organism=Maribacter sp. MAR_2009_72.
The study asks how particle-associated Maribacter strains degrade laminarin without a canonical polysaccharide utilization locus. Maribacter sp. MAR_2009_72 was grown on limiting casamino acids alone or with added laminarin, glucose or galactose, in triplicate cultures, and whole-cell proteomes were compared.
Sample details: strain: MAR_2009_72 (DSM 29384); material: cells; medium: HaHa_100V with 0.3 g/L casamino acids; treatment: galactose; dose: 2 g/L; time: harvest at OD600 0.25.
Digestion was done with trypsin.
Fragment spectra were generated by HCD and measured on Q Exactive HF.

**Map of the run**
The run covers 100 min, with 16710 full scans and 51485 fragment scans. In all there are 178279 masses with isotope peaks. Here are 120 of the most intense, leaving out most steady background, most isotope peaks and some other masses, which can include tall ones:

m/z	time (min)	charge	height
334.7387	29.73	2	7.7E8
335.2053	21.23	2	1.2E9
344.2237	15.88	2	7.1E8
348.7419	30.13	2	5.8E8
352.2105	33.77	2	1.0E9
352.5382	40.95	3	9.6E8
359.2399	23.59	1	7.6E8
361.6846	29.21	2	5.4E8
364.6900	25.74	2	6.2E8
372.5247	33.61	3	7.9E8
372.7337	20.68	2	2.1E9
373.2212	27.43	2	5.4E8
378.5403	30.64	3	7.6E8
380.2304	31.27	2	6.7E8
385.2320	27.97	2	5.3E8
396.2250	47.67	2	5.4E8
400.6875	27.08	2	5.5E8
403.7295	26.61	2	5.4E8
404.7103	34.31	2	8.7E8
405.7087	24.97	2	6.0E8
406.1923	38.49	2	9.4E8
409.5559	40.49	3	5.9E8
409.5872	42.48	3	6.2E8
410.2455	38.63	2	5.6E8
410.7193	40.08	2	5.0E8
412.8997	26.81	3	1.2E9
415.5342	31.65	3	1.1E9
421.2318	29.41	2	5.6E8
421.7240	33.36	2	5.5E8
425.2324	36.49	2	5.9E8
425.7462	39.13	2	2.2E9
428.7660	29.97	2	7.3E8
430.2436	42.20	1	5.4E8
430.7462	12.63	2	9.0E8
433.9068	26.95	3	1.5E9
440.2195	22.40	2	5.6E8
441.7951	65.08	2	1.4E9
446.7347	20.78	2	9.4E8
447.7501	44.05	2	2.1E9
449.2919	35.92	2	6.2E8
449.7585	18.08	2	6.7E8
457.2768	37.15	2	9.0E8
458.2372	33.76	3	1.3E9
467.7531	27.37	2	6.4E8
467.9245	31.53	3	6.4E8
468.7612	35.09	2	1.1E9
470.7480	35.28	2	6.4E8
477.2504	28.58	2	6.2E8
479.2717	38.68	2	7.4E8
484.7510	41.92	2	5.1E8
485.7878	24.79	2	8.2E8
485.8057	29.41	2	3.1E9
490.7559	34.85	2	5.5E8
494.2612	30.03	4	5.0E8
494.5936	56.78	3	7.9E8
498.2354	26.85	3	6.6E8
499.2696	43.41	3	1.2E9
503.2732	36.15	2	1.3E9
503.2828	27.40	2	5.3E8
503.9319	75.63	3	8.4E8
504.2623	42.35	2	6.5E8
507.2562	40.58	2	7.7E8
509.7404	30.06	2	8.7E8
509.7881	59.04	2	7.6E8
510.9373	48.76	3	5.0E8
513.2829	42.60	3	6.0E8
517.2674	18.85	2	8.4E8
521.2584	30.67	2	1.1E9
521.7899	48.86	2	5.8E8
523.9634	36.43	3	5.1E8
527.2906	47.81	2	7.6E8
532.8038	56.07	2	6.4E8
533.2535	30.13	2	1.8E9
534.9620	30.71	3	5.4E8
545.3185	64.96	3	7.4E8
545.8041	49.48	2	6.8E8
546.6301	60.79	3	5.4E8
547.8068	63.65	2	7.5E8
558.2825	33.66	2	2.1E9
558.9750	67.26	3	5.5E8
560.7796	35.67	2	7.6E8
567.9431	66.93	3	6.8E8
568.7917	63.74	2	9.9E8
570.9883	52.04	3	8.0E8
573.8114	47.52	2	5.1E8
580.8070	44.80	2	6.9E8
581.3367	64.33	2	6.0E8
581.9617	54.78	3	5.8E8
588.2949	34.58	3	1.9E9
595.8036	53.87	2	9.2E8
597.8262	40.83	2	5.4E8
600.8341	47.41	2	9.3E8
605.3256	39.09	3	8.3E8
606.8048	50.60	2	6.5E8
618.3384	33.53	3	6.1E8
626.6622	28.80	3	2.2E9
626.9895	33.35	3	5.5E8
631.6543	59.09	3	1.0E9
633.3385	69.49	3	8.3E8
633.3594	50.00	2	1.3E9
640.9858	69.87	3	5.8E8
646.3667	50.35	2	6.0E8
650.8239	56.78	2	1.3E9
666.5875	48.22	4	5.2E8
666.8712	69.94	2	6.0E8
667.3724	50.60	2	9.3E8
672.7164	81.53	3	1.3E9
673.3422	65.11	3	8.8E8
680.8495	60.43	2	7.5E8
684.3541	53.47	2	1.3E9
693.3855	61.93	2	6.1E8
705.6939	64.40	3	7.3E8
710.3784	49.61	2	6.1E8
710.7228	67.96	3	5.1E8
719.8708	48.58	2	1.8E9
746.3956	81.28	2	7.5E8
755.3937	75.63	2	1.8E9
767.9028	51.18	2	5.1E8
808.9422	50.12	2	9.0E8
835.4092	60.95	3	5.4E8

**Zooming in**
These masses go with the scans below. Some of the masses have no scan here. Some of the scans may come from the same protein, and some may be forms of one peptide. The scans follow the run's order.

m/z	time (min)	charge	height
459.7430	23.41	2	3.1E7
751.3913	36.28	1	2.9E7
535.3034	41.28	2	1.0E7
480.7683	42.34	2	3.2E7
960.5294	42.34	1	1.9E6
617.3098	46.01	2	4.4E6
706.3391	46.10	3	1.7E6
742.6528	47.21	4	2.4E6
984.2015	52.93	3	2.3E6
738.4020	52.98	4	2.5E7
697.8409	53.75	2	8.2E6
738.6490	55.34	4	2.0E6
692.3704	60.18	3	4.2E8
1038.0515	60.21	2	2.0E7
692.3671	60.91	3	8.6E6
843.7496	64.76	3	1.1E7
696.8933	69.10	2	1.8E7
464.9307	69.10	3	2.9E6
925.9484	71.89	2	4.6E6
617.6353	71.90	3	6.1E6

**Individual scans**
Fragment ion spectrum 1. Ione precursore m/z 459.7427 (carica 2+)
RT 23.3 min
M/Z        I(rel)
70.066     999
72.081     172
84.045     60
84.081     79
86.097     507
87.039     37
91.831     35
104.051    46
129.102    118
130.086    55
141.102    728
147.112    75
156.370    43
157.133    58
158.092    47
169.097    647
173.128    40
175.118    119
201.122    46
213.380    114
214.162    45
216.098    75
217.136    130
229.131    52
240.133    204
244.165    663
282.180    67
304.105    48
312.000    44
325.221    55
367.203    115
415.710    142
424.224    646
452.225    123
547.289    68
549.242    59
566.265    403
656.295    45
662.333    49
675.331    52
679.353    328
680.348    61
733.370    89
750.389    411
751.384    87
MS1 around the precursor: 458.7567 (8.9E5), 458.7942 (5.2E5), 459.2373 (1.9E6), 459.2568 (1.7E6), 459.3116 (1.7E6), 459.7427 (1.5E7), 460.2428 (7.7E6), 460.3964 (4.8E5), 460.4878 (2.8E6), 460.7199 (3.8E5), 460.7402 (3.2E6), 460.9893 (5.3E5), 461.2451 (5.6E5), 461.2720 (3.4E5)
Leading candidate: APALNYRN (prob. 0.99)
What each peak is: 452.225 (y3); 566.265 (y4); 679.353 (y5); 750.389 (y6); 424.224 (y7(2+)); 169.097 (b2); 240.133 (b3); 549.242 (y4-17); 415.710 (y7-17(2+)); 141.102 (a2); 282.180 (internal PAL); 70.066 (immonium P); 86.097 (immonium L/I)

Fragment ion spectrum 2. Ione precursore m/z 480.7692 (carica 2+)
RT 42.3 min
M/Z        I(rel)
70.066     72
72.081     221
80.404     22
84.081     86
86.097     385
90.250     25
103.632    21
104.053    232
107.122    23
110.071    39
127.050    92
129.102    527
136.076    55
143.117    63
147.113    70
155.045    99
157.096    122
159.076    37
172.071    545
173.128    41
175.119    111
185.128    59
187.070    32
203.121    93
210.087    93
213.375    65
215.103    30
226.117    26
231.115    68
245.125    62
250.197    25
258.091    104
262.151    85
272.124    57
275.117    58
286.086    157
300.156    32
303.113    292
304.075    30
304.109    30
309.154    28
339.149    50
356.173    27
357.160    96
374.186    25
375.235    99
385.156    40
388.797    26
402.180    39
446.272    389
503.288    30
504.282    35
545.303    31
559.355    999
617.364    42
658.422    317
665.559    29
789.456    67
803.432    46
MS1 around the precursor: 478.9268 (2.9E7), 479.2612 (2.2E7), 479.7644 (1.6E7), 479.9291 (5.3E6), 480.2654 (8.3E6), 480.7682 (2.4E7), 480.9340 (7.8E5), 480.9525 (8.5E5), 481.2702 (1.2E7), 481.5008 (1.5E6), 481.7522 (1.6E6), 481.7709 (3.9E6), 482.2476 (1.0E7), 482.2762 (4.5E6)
Leading candidate: GNMVLALSR (prob. 0.99)
What each peak is: 175.119 (y1); 262.151 (y2); 375.235 (y3); 446.272 (y4); 559.355 (y5); 658.422 (y6); 172.071 (b2); 303.113 (b3); 402.180 (b4); 245.125 (y2-17); 155.045 (b2-17); 286.086 (b3-17); 385.156 (b4-17); 275.117 (a3); 374.186 (a4); 185.128 (internal LA); 203.121 (internal MV-28); 231.115 (internal MV); 72.081 (immonium V); 86.097 (immonium L/I); 104.053 (immonium M)

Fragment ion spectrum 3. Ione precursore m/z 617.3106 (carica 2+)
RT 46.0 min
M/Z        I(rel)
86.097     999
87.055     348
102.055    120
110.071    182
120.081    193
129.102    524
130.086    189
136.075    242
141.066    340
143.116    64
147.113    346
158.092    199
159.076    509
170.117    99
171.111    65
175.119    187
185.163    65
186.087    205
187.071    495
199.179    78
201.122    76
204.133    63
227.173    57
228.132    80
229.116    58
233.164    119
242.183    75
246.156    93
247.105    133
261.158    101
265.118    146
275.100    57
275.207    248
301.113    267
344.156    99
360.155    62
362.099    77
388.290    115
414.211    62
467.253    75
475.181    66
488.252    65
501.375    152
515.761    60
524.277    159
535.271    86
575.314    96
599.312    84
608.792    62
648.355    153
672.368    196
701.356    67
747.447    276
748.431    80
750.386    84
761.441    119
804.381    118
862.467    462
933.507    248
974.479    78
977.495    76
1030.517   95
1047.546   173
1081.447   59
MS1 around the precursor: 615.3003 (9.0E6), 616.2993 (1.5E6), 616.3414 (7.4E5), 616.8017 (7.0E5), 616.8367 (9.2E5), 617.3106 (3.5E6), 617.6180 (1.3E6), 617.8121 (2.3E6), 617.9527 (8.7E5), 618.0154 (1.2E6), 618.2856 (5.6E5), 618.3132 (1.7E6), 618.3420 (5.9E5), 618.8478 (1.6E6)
Leading candidate: GENADMDLLKK (prob. 0.99)
What each peak is: 147.113 (y1); 275.207 (y2); 388.290 (y3); 501.375 (y4); 747.447 (y6); 862.467 (y7); 933.507 (y8); 467.253 (y8(2+)); 1047.546 (y9); 524.277 (y9(2+)); 187.071 (b2); 301.113 (b3); 129.102 (y1-18); 130.086 (y1-17); 1030.517 (y9-17); 515.761 (y9-17(2+)); 159.076 (a2); 608.792 (prec-17(2+)); 158.092 (internal NA-28); 186.087 (internal NA); 199.179 (internal LL-28); 201.122 (internal DL-28); 227.173 (internal LL); 229.116 (internal DL); 242.183 (internal LK); 360.155 (internal MDL); 362.099 (internal DMD); 475.181 (internal DMDL); 86.097 (immonium L/I); 87.055 (immonium N); 102.055 (immonium E)

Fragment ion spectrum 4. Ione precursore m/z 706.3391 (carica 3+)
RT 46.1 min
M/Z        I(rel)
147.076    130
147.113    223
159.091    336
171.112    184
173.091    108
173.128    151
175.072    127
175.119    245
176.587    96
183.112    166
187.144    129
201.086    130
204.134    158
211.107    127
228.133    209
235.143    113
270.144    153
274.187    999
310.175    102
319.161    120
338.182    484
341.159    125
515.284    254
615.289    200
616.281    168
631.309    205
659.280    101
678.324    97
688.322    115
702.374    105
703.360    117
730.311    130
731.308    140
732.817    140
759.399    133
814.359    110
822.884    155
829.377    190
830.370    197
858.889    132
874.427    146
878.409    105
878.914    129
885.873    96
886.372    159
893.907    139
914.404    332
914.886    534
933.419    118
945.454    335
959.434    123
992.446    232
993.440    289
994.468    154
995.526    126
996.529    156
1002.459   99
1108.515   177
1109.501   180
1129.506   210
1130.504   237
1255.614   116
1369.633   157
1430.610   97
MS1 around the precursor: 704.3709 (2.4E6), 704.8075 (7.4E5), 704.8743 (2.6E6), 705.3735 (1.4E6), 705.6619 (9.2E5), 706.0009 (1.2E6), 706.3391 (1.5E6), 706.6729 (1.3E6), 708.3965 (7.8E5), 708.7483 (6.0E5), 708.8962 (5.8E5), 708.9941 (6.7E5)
Leading candidate: LNDEFKNFYADKGYTYK with an M+1 precursor (prob. 0.98)
What each peak is: 147.113 (y1); 310.175 (y2); 631.309 (y5); 759.399 (y6); 874.427 (y7); 945.454 (y8); 1108.515 (y9); 1255.614 (y10); 1369.633 (y11); 228.133 (b2); 147.076 (y2-17(2+)); 878.409 (y14-18(2+)); 878.914 (y14-17(2+)); 993.440 (y16-17(2+)); 211.107 (b2-17)

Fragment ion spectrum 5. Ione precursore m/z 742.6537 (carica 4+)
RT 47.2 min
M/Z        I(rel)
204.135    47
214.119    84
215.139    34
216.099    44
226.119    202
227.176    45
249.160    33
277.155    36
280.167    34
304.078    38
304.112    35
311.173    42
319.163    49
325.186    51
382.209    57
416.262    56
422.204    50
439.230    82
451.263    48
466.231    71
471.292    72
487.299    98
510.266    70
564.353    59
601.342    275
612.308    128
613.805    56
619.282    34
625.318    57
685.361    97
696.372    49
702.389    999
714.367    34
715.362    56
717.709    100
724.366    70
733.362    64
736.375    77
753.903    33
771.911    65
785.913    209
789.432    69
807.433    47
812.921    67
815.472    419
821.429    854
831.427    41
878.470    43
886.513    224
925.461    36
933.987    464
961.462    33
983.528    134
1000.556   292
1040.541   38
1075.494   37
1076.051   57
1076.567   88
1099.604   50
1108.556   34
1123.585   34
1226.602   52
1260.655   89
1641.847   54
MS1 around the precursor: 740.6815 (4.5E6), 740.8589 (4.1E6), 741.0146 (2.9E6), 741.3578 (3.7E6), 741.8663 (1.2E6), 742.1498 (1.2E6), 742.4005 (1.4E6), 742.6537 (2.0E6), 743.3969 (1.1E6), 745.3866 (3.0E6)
Leading candidate: VLTHIM(ox)NLANHPNVAPQVNAITNAQLR with an M+2 precursor (prob. 0.99)
What each peak is: 416.262 (y3); 487.299 (y4); 601.342 (y5); 702.389 (y6); 815.472 (y7); 886.513 (y8); 1000.556 (y9); 1099.604 (y10); 451.263 (b4); 564.353 (b5); 1123.585 (b10); 1260.655 (b11); 736.375 (b13(2+)); 785.913 (b14(2+)); 1641.847 (b15); 821.429 (b15(2+)); 933.987 (b17(2+)); 983.528 (b18(2+)); 1040.541 (b19(2+)); 1076.051 (b20(2+)); 717.709 (b20(3+)); 685.361 (y6-17); 812.921 (b15-17(2+)); 925.461 (b17-17(2+)); 214.119 (internal NV); 215.139 (internal LT); 216.099 (internal TN); 226.119 (internal PQ); 311.173 (internal PNV); 325.186 (internal PQV); 382.209 (internal PNVA); 439.230 (internal PQVN); 510.266 (internal PQVNA)

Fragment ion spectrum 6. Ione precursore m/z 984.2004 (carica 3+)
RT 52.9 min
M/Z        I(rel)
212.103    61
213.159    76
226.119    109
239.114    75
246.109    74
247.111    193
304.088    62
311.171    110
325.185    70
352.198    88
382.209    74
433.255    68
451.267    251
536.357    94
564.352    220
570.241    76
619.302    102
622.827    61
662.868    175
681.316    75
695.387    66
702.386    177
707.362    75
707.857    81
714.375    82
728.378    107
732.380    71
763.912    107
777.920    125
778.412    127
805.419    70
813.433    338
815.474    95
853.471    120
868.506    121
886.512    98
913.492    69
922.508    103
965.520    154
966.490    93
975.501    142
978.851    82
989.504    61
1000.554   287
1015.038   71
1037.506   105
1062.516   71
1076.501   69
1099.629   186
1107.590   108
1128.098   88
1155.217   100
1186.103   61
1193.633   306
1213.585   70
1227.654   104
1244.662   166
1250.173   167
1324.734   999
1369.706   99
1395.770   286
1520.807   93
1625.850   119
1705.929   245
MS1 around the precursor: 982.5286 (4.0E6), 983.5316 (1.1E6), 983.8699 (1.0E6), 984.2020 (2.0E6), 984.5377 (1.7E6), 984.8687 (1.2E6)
Leading candidate: VLTHIMNLANHPNVAPQVNAITNAQLR with an M+1 precursor (prob. 0.99)
What each peak is: 702.386 (y6); 815.474 (y7); 886.512 (y8); 1000.554 (y9); 1099.629 (y10); 1324.734 (y12); 662.868 (y12(2+)); 1395.770 (y13); 1705.929 (y16); 853.471 (y16(2+)); 1128.098 (y21(2+)); 1193.633 (y22(2+)); 1250.173 (y23(2+)); 213.159 (b2); 451.267 (b4); 564.352 (b5); 695.387 (b6); 922.508 (b8); 1107.590 (b10); 1244.662 (b11); 622.827 (b11(2+)); 728.378 (b13(2+)); 777.920 (b14(2+)); 1625.850 (b15); 813.433 (b15(2+)); 868.506 (y8-18); 913.492 (y17-17(2+)); 433.255 (b4-18); 1227.654 (b11-17); 536.357 (a5); 212.103 (internal PN); 226.119 (internal PQ); 239.114 (internal TH); 311.171 (internal PNV); 325.185 (internal PQV); 352.198 (internal LTH); 382.209 (internal PNVA)

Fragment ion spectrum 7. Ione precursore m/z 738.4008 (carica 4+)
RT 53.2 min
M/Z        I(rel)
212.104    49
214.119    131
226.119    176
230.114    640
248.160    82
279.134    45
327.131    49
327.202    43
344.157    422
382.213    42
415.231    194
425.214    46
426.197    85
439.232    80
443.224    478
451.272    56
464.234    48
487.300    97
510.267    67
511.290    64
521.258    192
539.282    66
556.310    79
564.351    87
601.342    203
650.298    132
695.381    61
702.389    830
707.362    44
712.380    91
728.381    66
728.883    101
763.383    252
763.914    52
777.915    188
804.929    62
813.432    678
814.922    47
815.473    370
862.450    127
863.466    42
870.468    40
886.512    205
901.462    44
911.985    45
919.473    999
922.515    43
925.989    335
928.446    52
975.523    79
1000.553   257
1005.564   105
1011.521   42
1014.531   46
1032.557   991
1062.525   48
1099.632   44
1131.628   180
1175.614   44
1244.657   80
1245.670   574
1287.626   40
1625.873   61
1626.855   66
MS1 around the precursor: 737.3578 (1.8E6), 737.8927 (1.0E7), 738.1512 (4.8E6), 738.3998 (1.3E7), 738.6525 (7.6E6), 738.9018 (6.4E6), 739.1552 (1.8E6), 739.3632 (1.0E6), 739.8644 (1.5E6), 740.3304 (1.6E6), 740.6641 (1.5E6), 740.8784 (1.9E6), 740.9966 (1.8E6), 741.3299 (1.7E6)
Leading candidate: VLTHIMNLANHPNVAPQVNAITNAQLR with an M+1 precursor (prob. 0.99)
What each peak is: 487.300 (y4); 601.342 (y5); 702.389 (y6); 815.473 (y7); 886.512 (y8); 1000.553 (y9); 1099.632 (y10); 1014.531 (y19(2+)); 451.272 (b4); 564.351 (b5); 922.515 (b8); 1244.657 (b11); 728.381 (b13(2+)); 777.915 (b14(2+)); 1625.873 (b15); 813.432 (b15(2+)); 925.989 (b17(2+)); 975.523 (b18(2+)); 712.380 (b20(3+)); 212.104 (internal PN); 214.119 (internal NV); 226.119 (internal PQ); 439.232 (internal PQVN); 510.267 (internal PQVNA); 728.883 (b13(2+) 13C); 1245.670 (b11 13C)

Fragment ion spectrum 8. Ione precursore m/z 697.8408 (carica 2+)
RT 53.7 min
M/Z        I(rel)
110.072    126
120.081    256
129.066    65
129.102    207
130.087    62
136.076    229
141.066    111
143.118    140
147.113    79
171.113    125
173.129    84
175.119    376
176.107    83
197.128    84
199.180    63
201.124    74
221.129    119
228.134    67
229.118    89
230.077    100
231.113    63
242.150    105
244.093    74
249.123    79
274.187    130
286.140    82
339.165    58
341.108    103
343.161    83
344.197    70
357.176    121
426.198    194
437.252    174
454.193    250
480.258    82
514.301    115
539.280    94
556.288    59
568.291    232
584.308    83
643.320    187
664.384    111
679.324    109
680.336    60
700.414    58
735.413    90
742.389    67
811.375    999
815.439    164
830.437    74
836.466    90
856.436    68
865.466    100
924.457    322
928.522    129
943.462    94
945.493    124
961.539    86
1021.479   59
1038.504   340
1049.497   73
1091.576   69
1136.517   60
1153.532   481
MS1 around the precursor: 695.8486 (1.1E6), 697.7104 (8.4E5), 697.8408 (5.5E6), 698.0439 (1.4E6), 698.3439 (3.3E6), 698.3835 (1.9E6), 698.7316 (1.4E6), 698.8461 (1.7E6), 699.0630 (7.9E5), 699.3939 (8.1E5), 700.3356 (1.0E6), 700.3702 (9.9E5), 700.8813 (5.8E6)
Leading candidate: AGIDNLDQMYVR (prob. 0.99)
What each peak is: 175.119 (y1); 274.187 (y2); 437.252 (y3); 568.291 (y4); 811.375 (y6); 924.457 (y7); 1038.504 (y8); 1153.532 (y9); 129.066 (b2); 242.150 (b3); 357.176 (b4); 584.308 (b6); 679.324 (y5-17); 1021.479 (y8-17); 339.165 (b4-18); 454.193 (b5-17); 143.118 (internal GI-28); 171.113 (internal GI); 201.124 (internal ID-28); 228.134 (internal NL); 229.118 (internal ID); 230.077 (internal DN); 244.093 (internal DQ); 286.140 (internal GID); 343.161 (internal IDN); 136.076 (immonium Y)

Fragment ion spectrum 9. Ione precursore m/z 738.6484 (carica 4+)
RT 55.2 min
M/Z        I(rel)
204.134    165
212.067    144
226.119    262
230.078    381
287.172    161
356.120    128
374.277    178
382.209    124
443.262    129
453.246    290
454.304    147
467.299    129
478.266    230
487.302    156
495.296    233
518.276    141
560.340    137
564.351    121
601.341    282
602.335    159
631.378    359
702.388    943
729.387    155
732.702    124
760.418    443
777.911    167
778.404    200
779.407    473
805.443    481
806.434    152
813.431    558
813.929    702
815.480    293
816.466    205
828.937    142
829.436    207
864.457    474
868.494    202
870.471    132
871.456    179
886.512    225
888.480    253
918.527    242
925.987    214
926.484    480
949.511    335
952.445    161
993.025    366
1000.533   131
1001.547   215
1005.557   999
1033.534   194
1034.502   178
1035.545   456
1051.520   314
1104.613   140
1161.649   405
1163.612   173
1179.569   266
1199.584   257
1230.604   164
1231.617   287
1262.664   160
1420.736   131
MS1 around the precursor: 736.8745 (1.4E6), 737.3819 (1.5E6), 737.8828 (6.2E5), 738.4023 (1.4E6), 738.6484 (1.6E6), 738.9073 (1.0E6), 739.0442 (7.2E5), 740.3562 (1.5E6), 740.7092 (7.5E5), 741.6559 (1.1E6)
Leading candidate: VLTHIMNLANHPNVAPQVN(deam)AITNAQLR with an M+1 precursor (prob. 0.75) / something unlisted (prob. 0.25)
What each peak is: 487.302 (y4); 601.341 (y5); 702.388 (y6); 815.480 (y7); 886.512 (y8); 1001.547 (y9); 805.443 (y15(2+)); 564.351 (b5); 777.911 (b14(2+)); 813.431 (b15(2+)); 925.987 (b17(2+)); 868.494 (y8-18); 453.246 (b8-17(2+)); 382.209 (internal PNVA); 813.929 (b15(2+) 13C); 926.484 (b17(2+) 13C)

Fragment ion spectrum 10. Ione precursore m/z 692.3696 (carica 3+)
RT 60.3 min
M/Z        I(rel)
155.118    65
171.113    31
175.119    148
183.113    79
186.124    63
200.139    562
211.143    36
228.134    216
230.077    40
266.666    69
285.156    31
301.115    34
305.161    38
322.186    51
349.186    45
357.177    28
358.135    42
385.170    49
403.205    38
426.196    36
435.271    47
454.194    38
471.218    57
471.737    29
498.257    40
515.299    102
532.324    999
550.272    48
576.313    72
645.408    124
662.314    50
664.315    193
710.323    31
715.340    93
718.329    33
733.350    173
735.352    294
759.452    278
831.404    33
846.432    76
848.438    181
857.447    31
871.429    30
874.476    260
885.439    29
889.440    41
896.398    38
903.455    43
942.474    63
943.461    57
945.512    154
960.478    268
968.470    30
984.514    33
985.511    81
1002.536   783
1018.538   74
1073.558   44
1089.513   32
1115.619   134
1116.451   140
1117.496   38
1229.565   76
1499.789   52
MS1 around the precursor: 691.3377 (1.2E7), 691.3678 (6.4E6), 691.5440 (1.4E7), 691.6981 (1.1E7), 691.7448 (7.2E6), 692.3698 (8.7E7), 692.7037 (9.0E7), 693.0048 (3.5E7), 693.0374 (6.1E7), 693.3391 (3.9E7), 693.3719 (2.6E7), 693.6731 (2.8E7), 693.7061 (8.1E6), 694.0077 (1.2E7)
Leading candidate: NIGKYPDTAIGADNIPLFR (prob. 0.99)
What each peak is: 175.119 (y1); 322.186 (y2); 435.271 (y3); 532.324 (y4); 266.666 (y4(2+)); 645.408 (y5); 759.452 (y6); 874.476 (y7); 945.512 (y8); 1002.536 (y9); 1115.619 (y10); 1499.789 (y14); 228.134 (b2); 285.156 (b3); 576.313 (b5); 889.440 (b8); 960.478 (b9); 1073.558 (b10); 305.161 (y2-17); 515.299 (y4-17); 857.447 (y7-17); 985.511 (y9-17); 871.429 (b8-18); 942.474 (b9-18); 471.737 (b9-18(2+)); 200.139 (a2); 171.113 (internal IG); 186.124 (internal GK); 211.143 (internal IP); 230.077 (internal DN); 301.115 (internal ADN); 349.186 (internal GKY); 357.177 (internal IGAD); 358.135 (internal GADN); 385.170 (internal PDTA); 498.257 (internal PDTAI)
Likely also present: ASVNSHNWYGLLANFNNR (3+), giving 403.205 (y3); 550.272 (y4); 664.315 (y5); 710.323 (b7); 735.352 (y6); 848.438 (y7); 896.398 (b8); 1018.538 (y9); 1229.565 (b11)

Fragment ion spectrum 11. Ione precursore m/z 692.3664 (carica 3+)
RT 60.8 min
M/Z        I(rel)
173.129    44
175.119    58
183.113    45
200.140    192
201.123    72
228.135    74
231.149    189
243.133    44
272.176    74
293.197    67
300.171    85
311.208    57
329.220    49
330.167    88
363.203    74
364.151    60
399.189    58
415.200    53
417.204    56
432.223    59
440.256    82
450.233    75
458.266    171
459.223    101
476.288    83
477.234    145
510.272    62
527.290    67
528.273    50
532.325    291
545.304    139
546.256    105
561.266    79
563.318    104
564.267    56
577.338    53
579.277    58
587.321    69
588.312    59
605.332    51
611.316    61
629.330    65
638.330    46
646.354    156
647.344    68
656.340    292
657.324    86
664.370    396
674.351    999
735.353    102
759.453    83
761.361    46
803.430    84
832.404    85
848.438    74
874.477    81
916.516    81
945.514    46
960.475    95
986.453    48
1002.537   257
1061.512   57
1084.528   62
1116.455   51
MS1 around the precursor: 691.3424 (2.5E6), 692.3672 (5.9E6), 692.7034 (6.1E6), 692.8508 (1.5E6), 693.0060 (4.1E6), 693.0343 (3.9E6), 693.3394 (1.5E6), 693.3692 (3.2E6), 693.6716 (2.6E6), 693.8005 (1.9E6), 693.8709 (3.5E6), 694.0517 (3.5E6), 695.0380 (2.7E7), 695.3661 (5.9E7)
Same precursor as scan 10. Recurring here: scan 10's b2, b9, y1, y4, y6, y7, y8 and y9.
Leading candidate: NIGKYPDTAIGADNIPLFR (prob. 0.90)
What each peak is: 175.119 (y1); 532.325 (y4); 759.453 (y6); 874.477 (y7); 945.514 (y8); 1002.537 (y9); 228.135 (b2); 960.475 (b9); 656.340 (b6-17); 200.140 (a2)

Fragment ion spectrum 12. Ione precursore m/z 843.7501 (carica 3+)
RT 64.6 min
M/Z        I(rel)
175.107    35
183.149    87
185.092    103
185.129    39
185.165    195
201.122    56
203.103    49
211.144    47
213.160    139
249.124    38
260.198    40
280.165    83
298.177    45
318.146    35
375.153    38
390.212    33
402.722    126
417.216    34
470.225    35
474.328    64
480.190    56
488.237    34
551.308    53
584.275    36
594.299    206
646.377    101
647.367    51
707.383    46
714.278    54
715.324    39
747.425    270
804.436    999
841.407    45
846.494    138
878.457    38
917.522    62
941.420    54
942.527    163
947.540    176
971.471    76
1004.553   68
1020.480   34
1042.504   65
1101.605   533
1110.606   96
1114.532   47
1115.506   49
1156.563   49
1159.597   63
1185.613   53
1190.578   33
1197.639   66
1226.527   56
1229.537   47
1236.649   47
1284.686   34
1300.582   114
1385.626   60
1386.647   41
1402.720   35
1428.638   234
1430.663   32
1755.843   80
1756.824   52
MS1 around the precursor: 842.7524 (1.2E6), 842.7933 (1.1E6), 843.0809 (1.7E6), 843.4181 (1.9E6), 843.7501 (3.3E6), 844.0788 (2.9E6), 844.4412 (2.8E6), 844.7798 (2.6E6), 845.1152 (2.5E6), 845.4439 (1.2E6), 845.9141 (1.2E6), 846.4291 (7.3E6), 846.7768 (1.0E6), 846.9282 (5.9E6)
Leading candidate: TTGDIVQHFDDAQPSIPIGFASGR (prob. 0.99)
What each peak is: 390.212 (y4); 594.299 (y6); 707.383 (y7); 804.436 (y8); 402.722 (y8(2+)); 917.522 (y9); 1004.553 (y10); 1101.605 (y11); 551.308 (y11(2+)); 203.103 (b2); 375.153 (b4); 488.237 (b5); 1229.537 (b11); 1300.582 (b12); 1428.638 (b13); 185.092 (b2-18); 470.225 (b5-18); 175.107 (a2); 183.149 (internal IP-28); 185.165 (internal IV-28); 201.122 (internal SI); 211.144 (internal IP); 213.160 (internal IV); 280.165 (internal PSI-18); 298.177 (internal PSI)

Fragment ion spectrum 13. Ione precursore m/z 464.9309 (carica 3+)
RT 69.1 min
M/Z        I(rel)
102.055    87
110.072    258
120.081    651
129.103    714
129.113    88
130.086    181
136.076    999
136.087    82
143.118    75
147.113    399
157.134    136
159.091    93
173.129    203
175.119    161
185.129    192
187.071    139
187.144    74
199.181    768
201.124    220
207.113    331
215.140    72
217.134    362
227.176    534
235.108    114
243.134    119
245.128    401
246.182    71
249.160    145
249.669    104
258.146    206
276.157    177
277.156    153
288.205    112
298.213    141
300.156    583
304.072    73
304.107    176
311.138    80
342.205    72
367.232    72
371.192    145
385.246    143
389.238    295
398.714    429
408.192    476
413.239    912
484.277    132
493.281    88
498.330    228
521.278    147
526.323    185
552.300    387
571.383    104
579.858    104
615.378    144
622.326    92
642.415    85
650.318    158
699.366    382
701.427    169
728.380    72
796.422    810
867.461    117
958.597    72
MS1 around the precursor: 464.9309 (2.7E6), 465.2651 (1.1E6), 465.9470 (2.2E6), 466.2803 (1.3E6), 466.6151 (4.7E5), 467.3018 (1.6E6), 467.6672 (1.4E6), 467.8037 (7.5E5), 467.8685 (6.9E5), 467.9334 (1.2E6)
Leading candidate: LIADIAPFYLEK (prob. 0.99)
What each peak is: 147.113 (y1); 276.157 (y2); 389.238 (y3); 552.300 (y4); 699.366 (y5); 796.422 (y6); 398.714 (y6(2+)); 867.461 (y7); 227.176 (b2); 298.213 (b3); 413.239 (b4); 526.323 (b5); 129.103 (y1-18); 130.086 (y1-17); 258.146 (y2-18); 199.181 (a2); 385.246 (a4); 498.330 (a5); 157.134 (internal IA-28); 185.129 (internal IA); 187.071 (internal AD); 215.140 (internal LE-28); 217.134 (internal PF-28); 243.134 (internal LE); 245.128 (internal PF); 249.160 (internal YL-28); 277.156 (internal YL); 300.156 (internal IAD); 311.138 (internal FY); 371.192 (internal ADIA); 408.192 (internal PFY); 521.278 (internal PFYL); 650.318 (internal PFYLE); 102.055 (immonium E); 120.081 (immonium F); 136.076 (immonium Y)

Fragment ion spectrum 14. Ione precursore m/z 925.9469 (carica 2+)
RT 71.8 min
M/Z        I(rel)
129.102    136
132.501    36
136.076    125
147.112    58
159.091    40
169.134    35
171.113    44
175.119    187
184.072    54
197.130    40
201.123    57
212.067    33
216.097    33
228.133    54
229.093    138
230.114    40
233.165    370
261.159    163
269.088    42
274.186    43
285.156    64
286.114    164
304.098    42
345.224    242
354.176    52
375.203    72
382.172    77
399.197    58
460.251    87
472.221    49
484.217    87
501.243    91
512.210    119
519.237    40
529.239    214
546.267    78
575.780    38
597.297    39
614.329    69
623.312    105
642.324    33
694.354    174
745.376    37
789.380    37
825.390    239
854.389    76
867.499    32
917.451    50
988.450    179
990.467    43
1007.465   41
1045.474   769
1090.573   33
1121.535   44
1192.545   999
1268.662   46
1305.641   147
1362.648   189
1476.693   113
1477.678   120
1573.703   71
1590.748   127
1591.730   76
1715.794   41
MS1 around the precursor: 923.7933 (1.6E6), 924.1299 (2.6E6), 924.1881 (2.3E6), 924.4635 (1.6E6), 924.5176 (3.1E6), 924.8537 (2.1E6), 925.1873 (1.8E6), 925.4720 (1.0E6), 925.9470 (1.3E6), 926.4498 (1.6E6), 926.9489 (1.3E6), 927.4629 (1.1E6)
Leading candidate: FINNGLFGYMAYDAVR (prob. 0.99)
What each peak is: 175.119 (y1); 274.186 (y2); 345.224 (y3); 460.251 (y4); 623.312 (y5); 694.354 (y6); 825.390 (y7); 988.450 (y8); 1045.474 (y9); 1192.545 (y10); 1305.641 (y11); 1362.648 (y12); 1476.693 (y13); 1590.748 (y14); 261.159 (b2); 375.203 (b3); 546.267 (b5); 1573.703 (y14-17); 472.221 (b4-17); 529.239 (b5-17); 642.324 (b6-17); 233.165 (a2); 171.113 (internal GL); 228.133 (internal IN); 229.093 (internal NN); 285.156 (internal NGL); 286.114 (internal NNG); 399.197 (internal INNG); 136.076 (immonium Y)

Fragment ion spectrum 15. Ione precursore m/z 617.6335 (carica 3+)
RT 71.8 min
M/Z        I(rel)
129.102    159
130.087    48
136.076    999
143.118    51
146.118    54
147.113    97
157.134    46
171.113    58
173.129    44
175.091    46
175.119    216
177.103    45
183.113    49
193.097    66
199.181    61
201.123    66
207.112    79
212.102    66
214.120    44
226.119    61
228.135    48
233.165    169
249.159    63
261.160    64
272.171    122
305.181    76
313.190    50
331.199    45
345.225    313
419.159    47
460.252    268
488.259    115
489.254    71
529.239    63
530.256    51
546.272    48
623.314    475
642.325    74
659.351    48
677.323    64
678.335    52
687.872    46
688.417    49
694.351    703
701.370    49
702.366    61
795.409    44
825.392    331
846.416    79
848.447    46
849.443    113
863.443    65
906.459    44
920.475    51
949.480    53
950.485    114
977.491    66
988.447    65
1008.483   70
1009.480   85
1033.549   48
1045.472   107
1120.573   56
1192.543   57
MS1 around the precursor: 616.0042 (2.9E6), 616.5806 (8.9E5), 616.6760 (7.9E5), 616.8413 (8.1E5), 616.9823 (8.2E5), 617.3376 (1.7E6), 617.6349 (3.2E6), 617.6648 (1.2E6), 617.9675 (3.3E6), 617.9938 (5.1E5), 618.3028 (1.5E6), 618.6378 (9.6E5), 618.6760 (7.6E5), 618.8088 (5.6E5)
The same neutral mass as scan 14, in a different charge state and at about the same time. The peaks in common include that scan's y3, y4, y5, y6, y7, y8, y9 and y10.
Leading candidate: FINNGLFGYMAYDAVR (prob. 0.99)
What each peak is: 175.119 (y1); 345.225 (y3); 460.252 (y4); 623.314 (y5); 694.351 (y6); 825.392 (y7); 988.447 (y8); 1045.472 (y9); 1192.543 (y10); 261.160 (b2); 546.272 (b5); 659.351 (b6); 863.443 (b8); 677.323 (y6-17); 529.239 (b5-17); 642.325 (b6-17); 846.416 (b8-17); 1008.483 (b9-18); 1009.480 (b9-17); 233.165 (a2); 143.118 (internal GL-28); 171.113 (internal GL); 228.135 (internal IN); 136.076 (immonium Y)

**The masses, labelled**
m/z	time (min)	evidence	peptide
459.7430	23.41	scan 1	APALNYRN
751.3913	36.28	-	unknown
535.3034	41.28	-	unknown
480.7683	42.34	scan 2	GNMVLALSR
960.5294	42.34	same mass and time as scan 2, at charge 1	GNMVLALSR
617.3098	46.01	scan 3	GENADMDLLKK
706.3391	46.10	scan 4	LNDEFKNFYADKGYTYK with an M+1 precursor
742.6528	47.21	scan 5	VLTHIM(ox)NLANHPNVAPQVNAITNAQLR with an M+2 precursor
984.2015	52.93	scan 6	VLTHIMNLANHPNVAPQVNAITNAQLR with an M+1 precursor
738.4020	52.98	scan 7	VLTHIMNLANHPNVAPQVNAITNAQLR with an M+1 precursor
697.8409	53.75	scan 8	AGIDNLDQMYVR
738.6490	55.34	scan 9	VLTHIMNLANHPNVAPQVN(deam)AITNAQLR with an M+1 precursor (uncertain)
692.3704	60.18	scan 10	NIGKYPDTAIGADNIPLFR
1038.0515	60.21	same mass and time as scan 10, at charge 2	NIGKYPDTAIGADNIPLFR
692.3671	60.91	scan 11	NIGKYPDTAIGADNIPLFR
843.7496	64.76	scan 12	TTGDIVQHFDDAQPSIPIGFASGR
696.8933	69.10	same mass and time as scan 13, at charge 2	LIADIAPFYLEK
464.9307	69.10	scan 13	LIADIAPFYLEK
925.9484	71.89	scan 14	FINNGLFGYMAYDAVR
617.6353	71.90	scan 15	FINNGLFGYMAYDAVR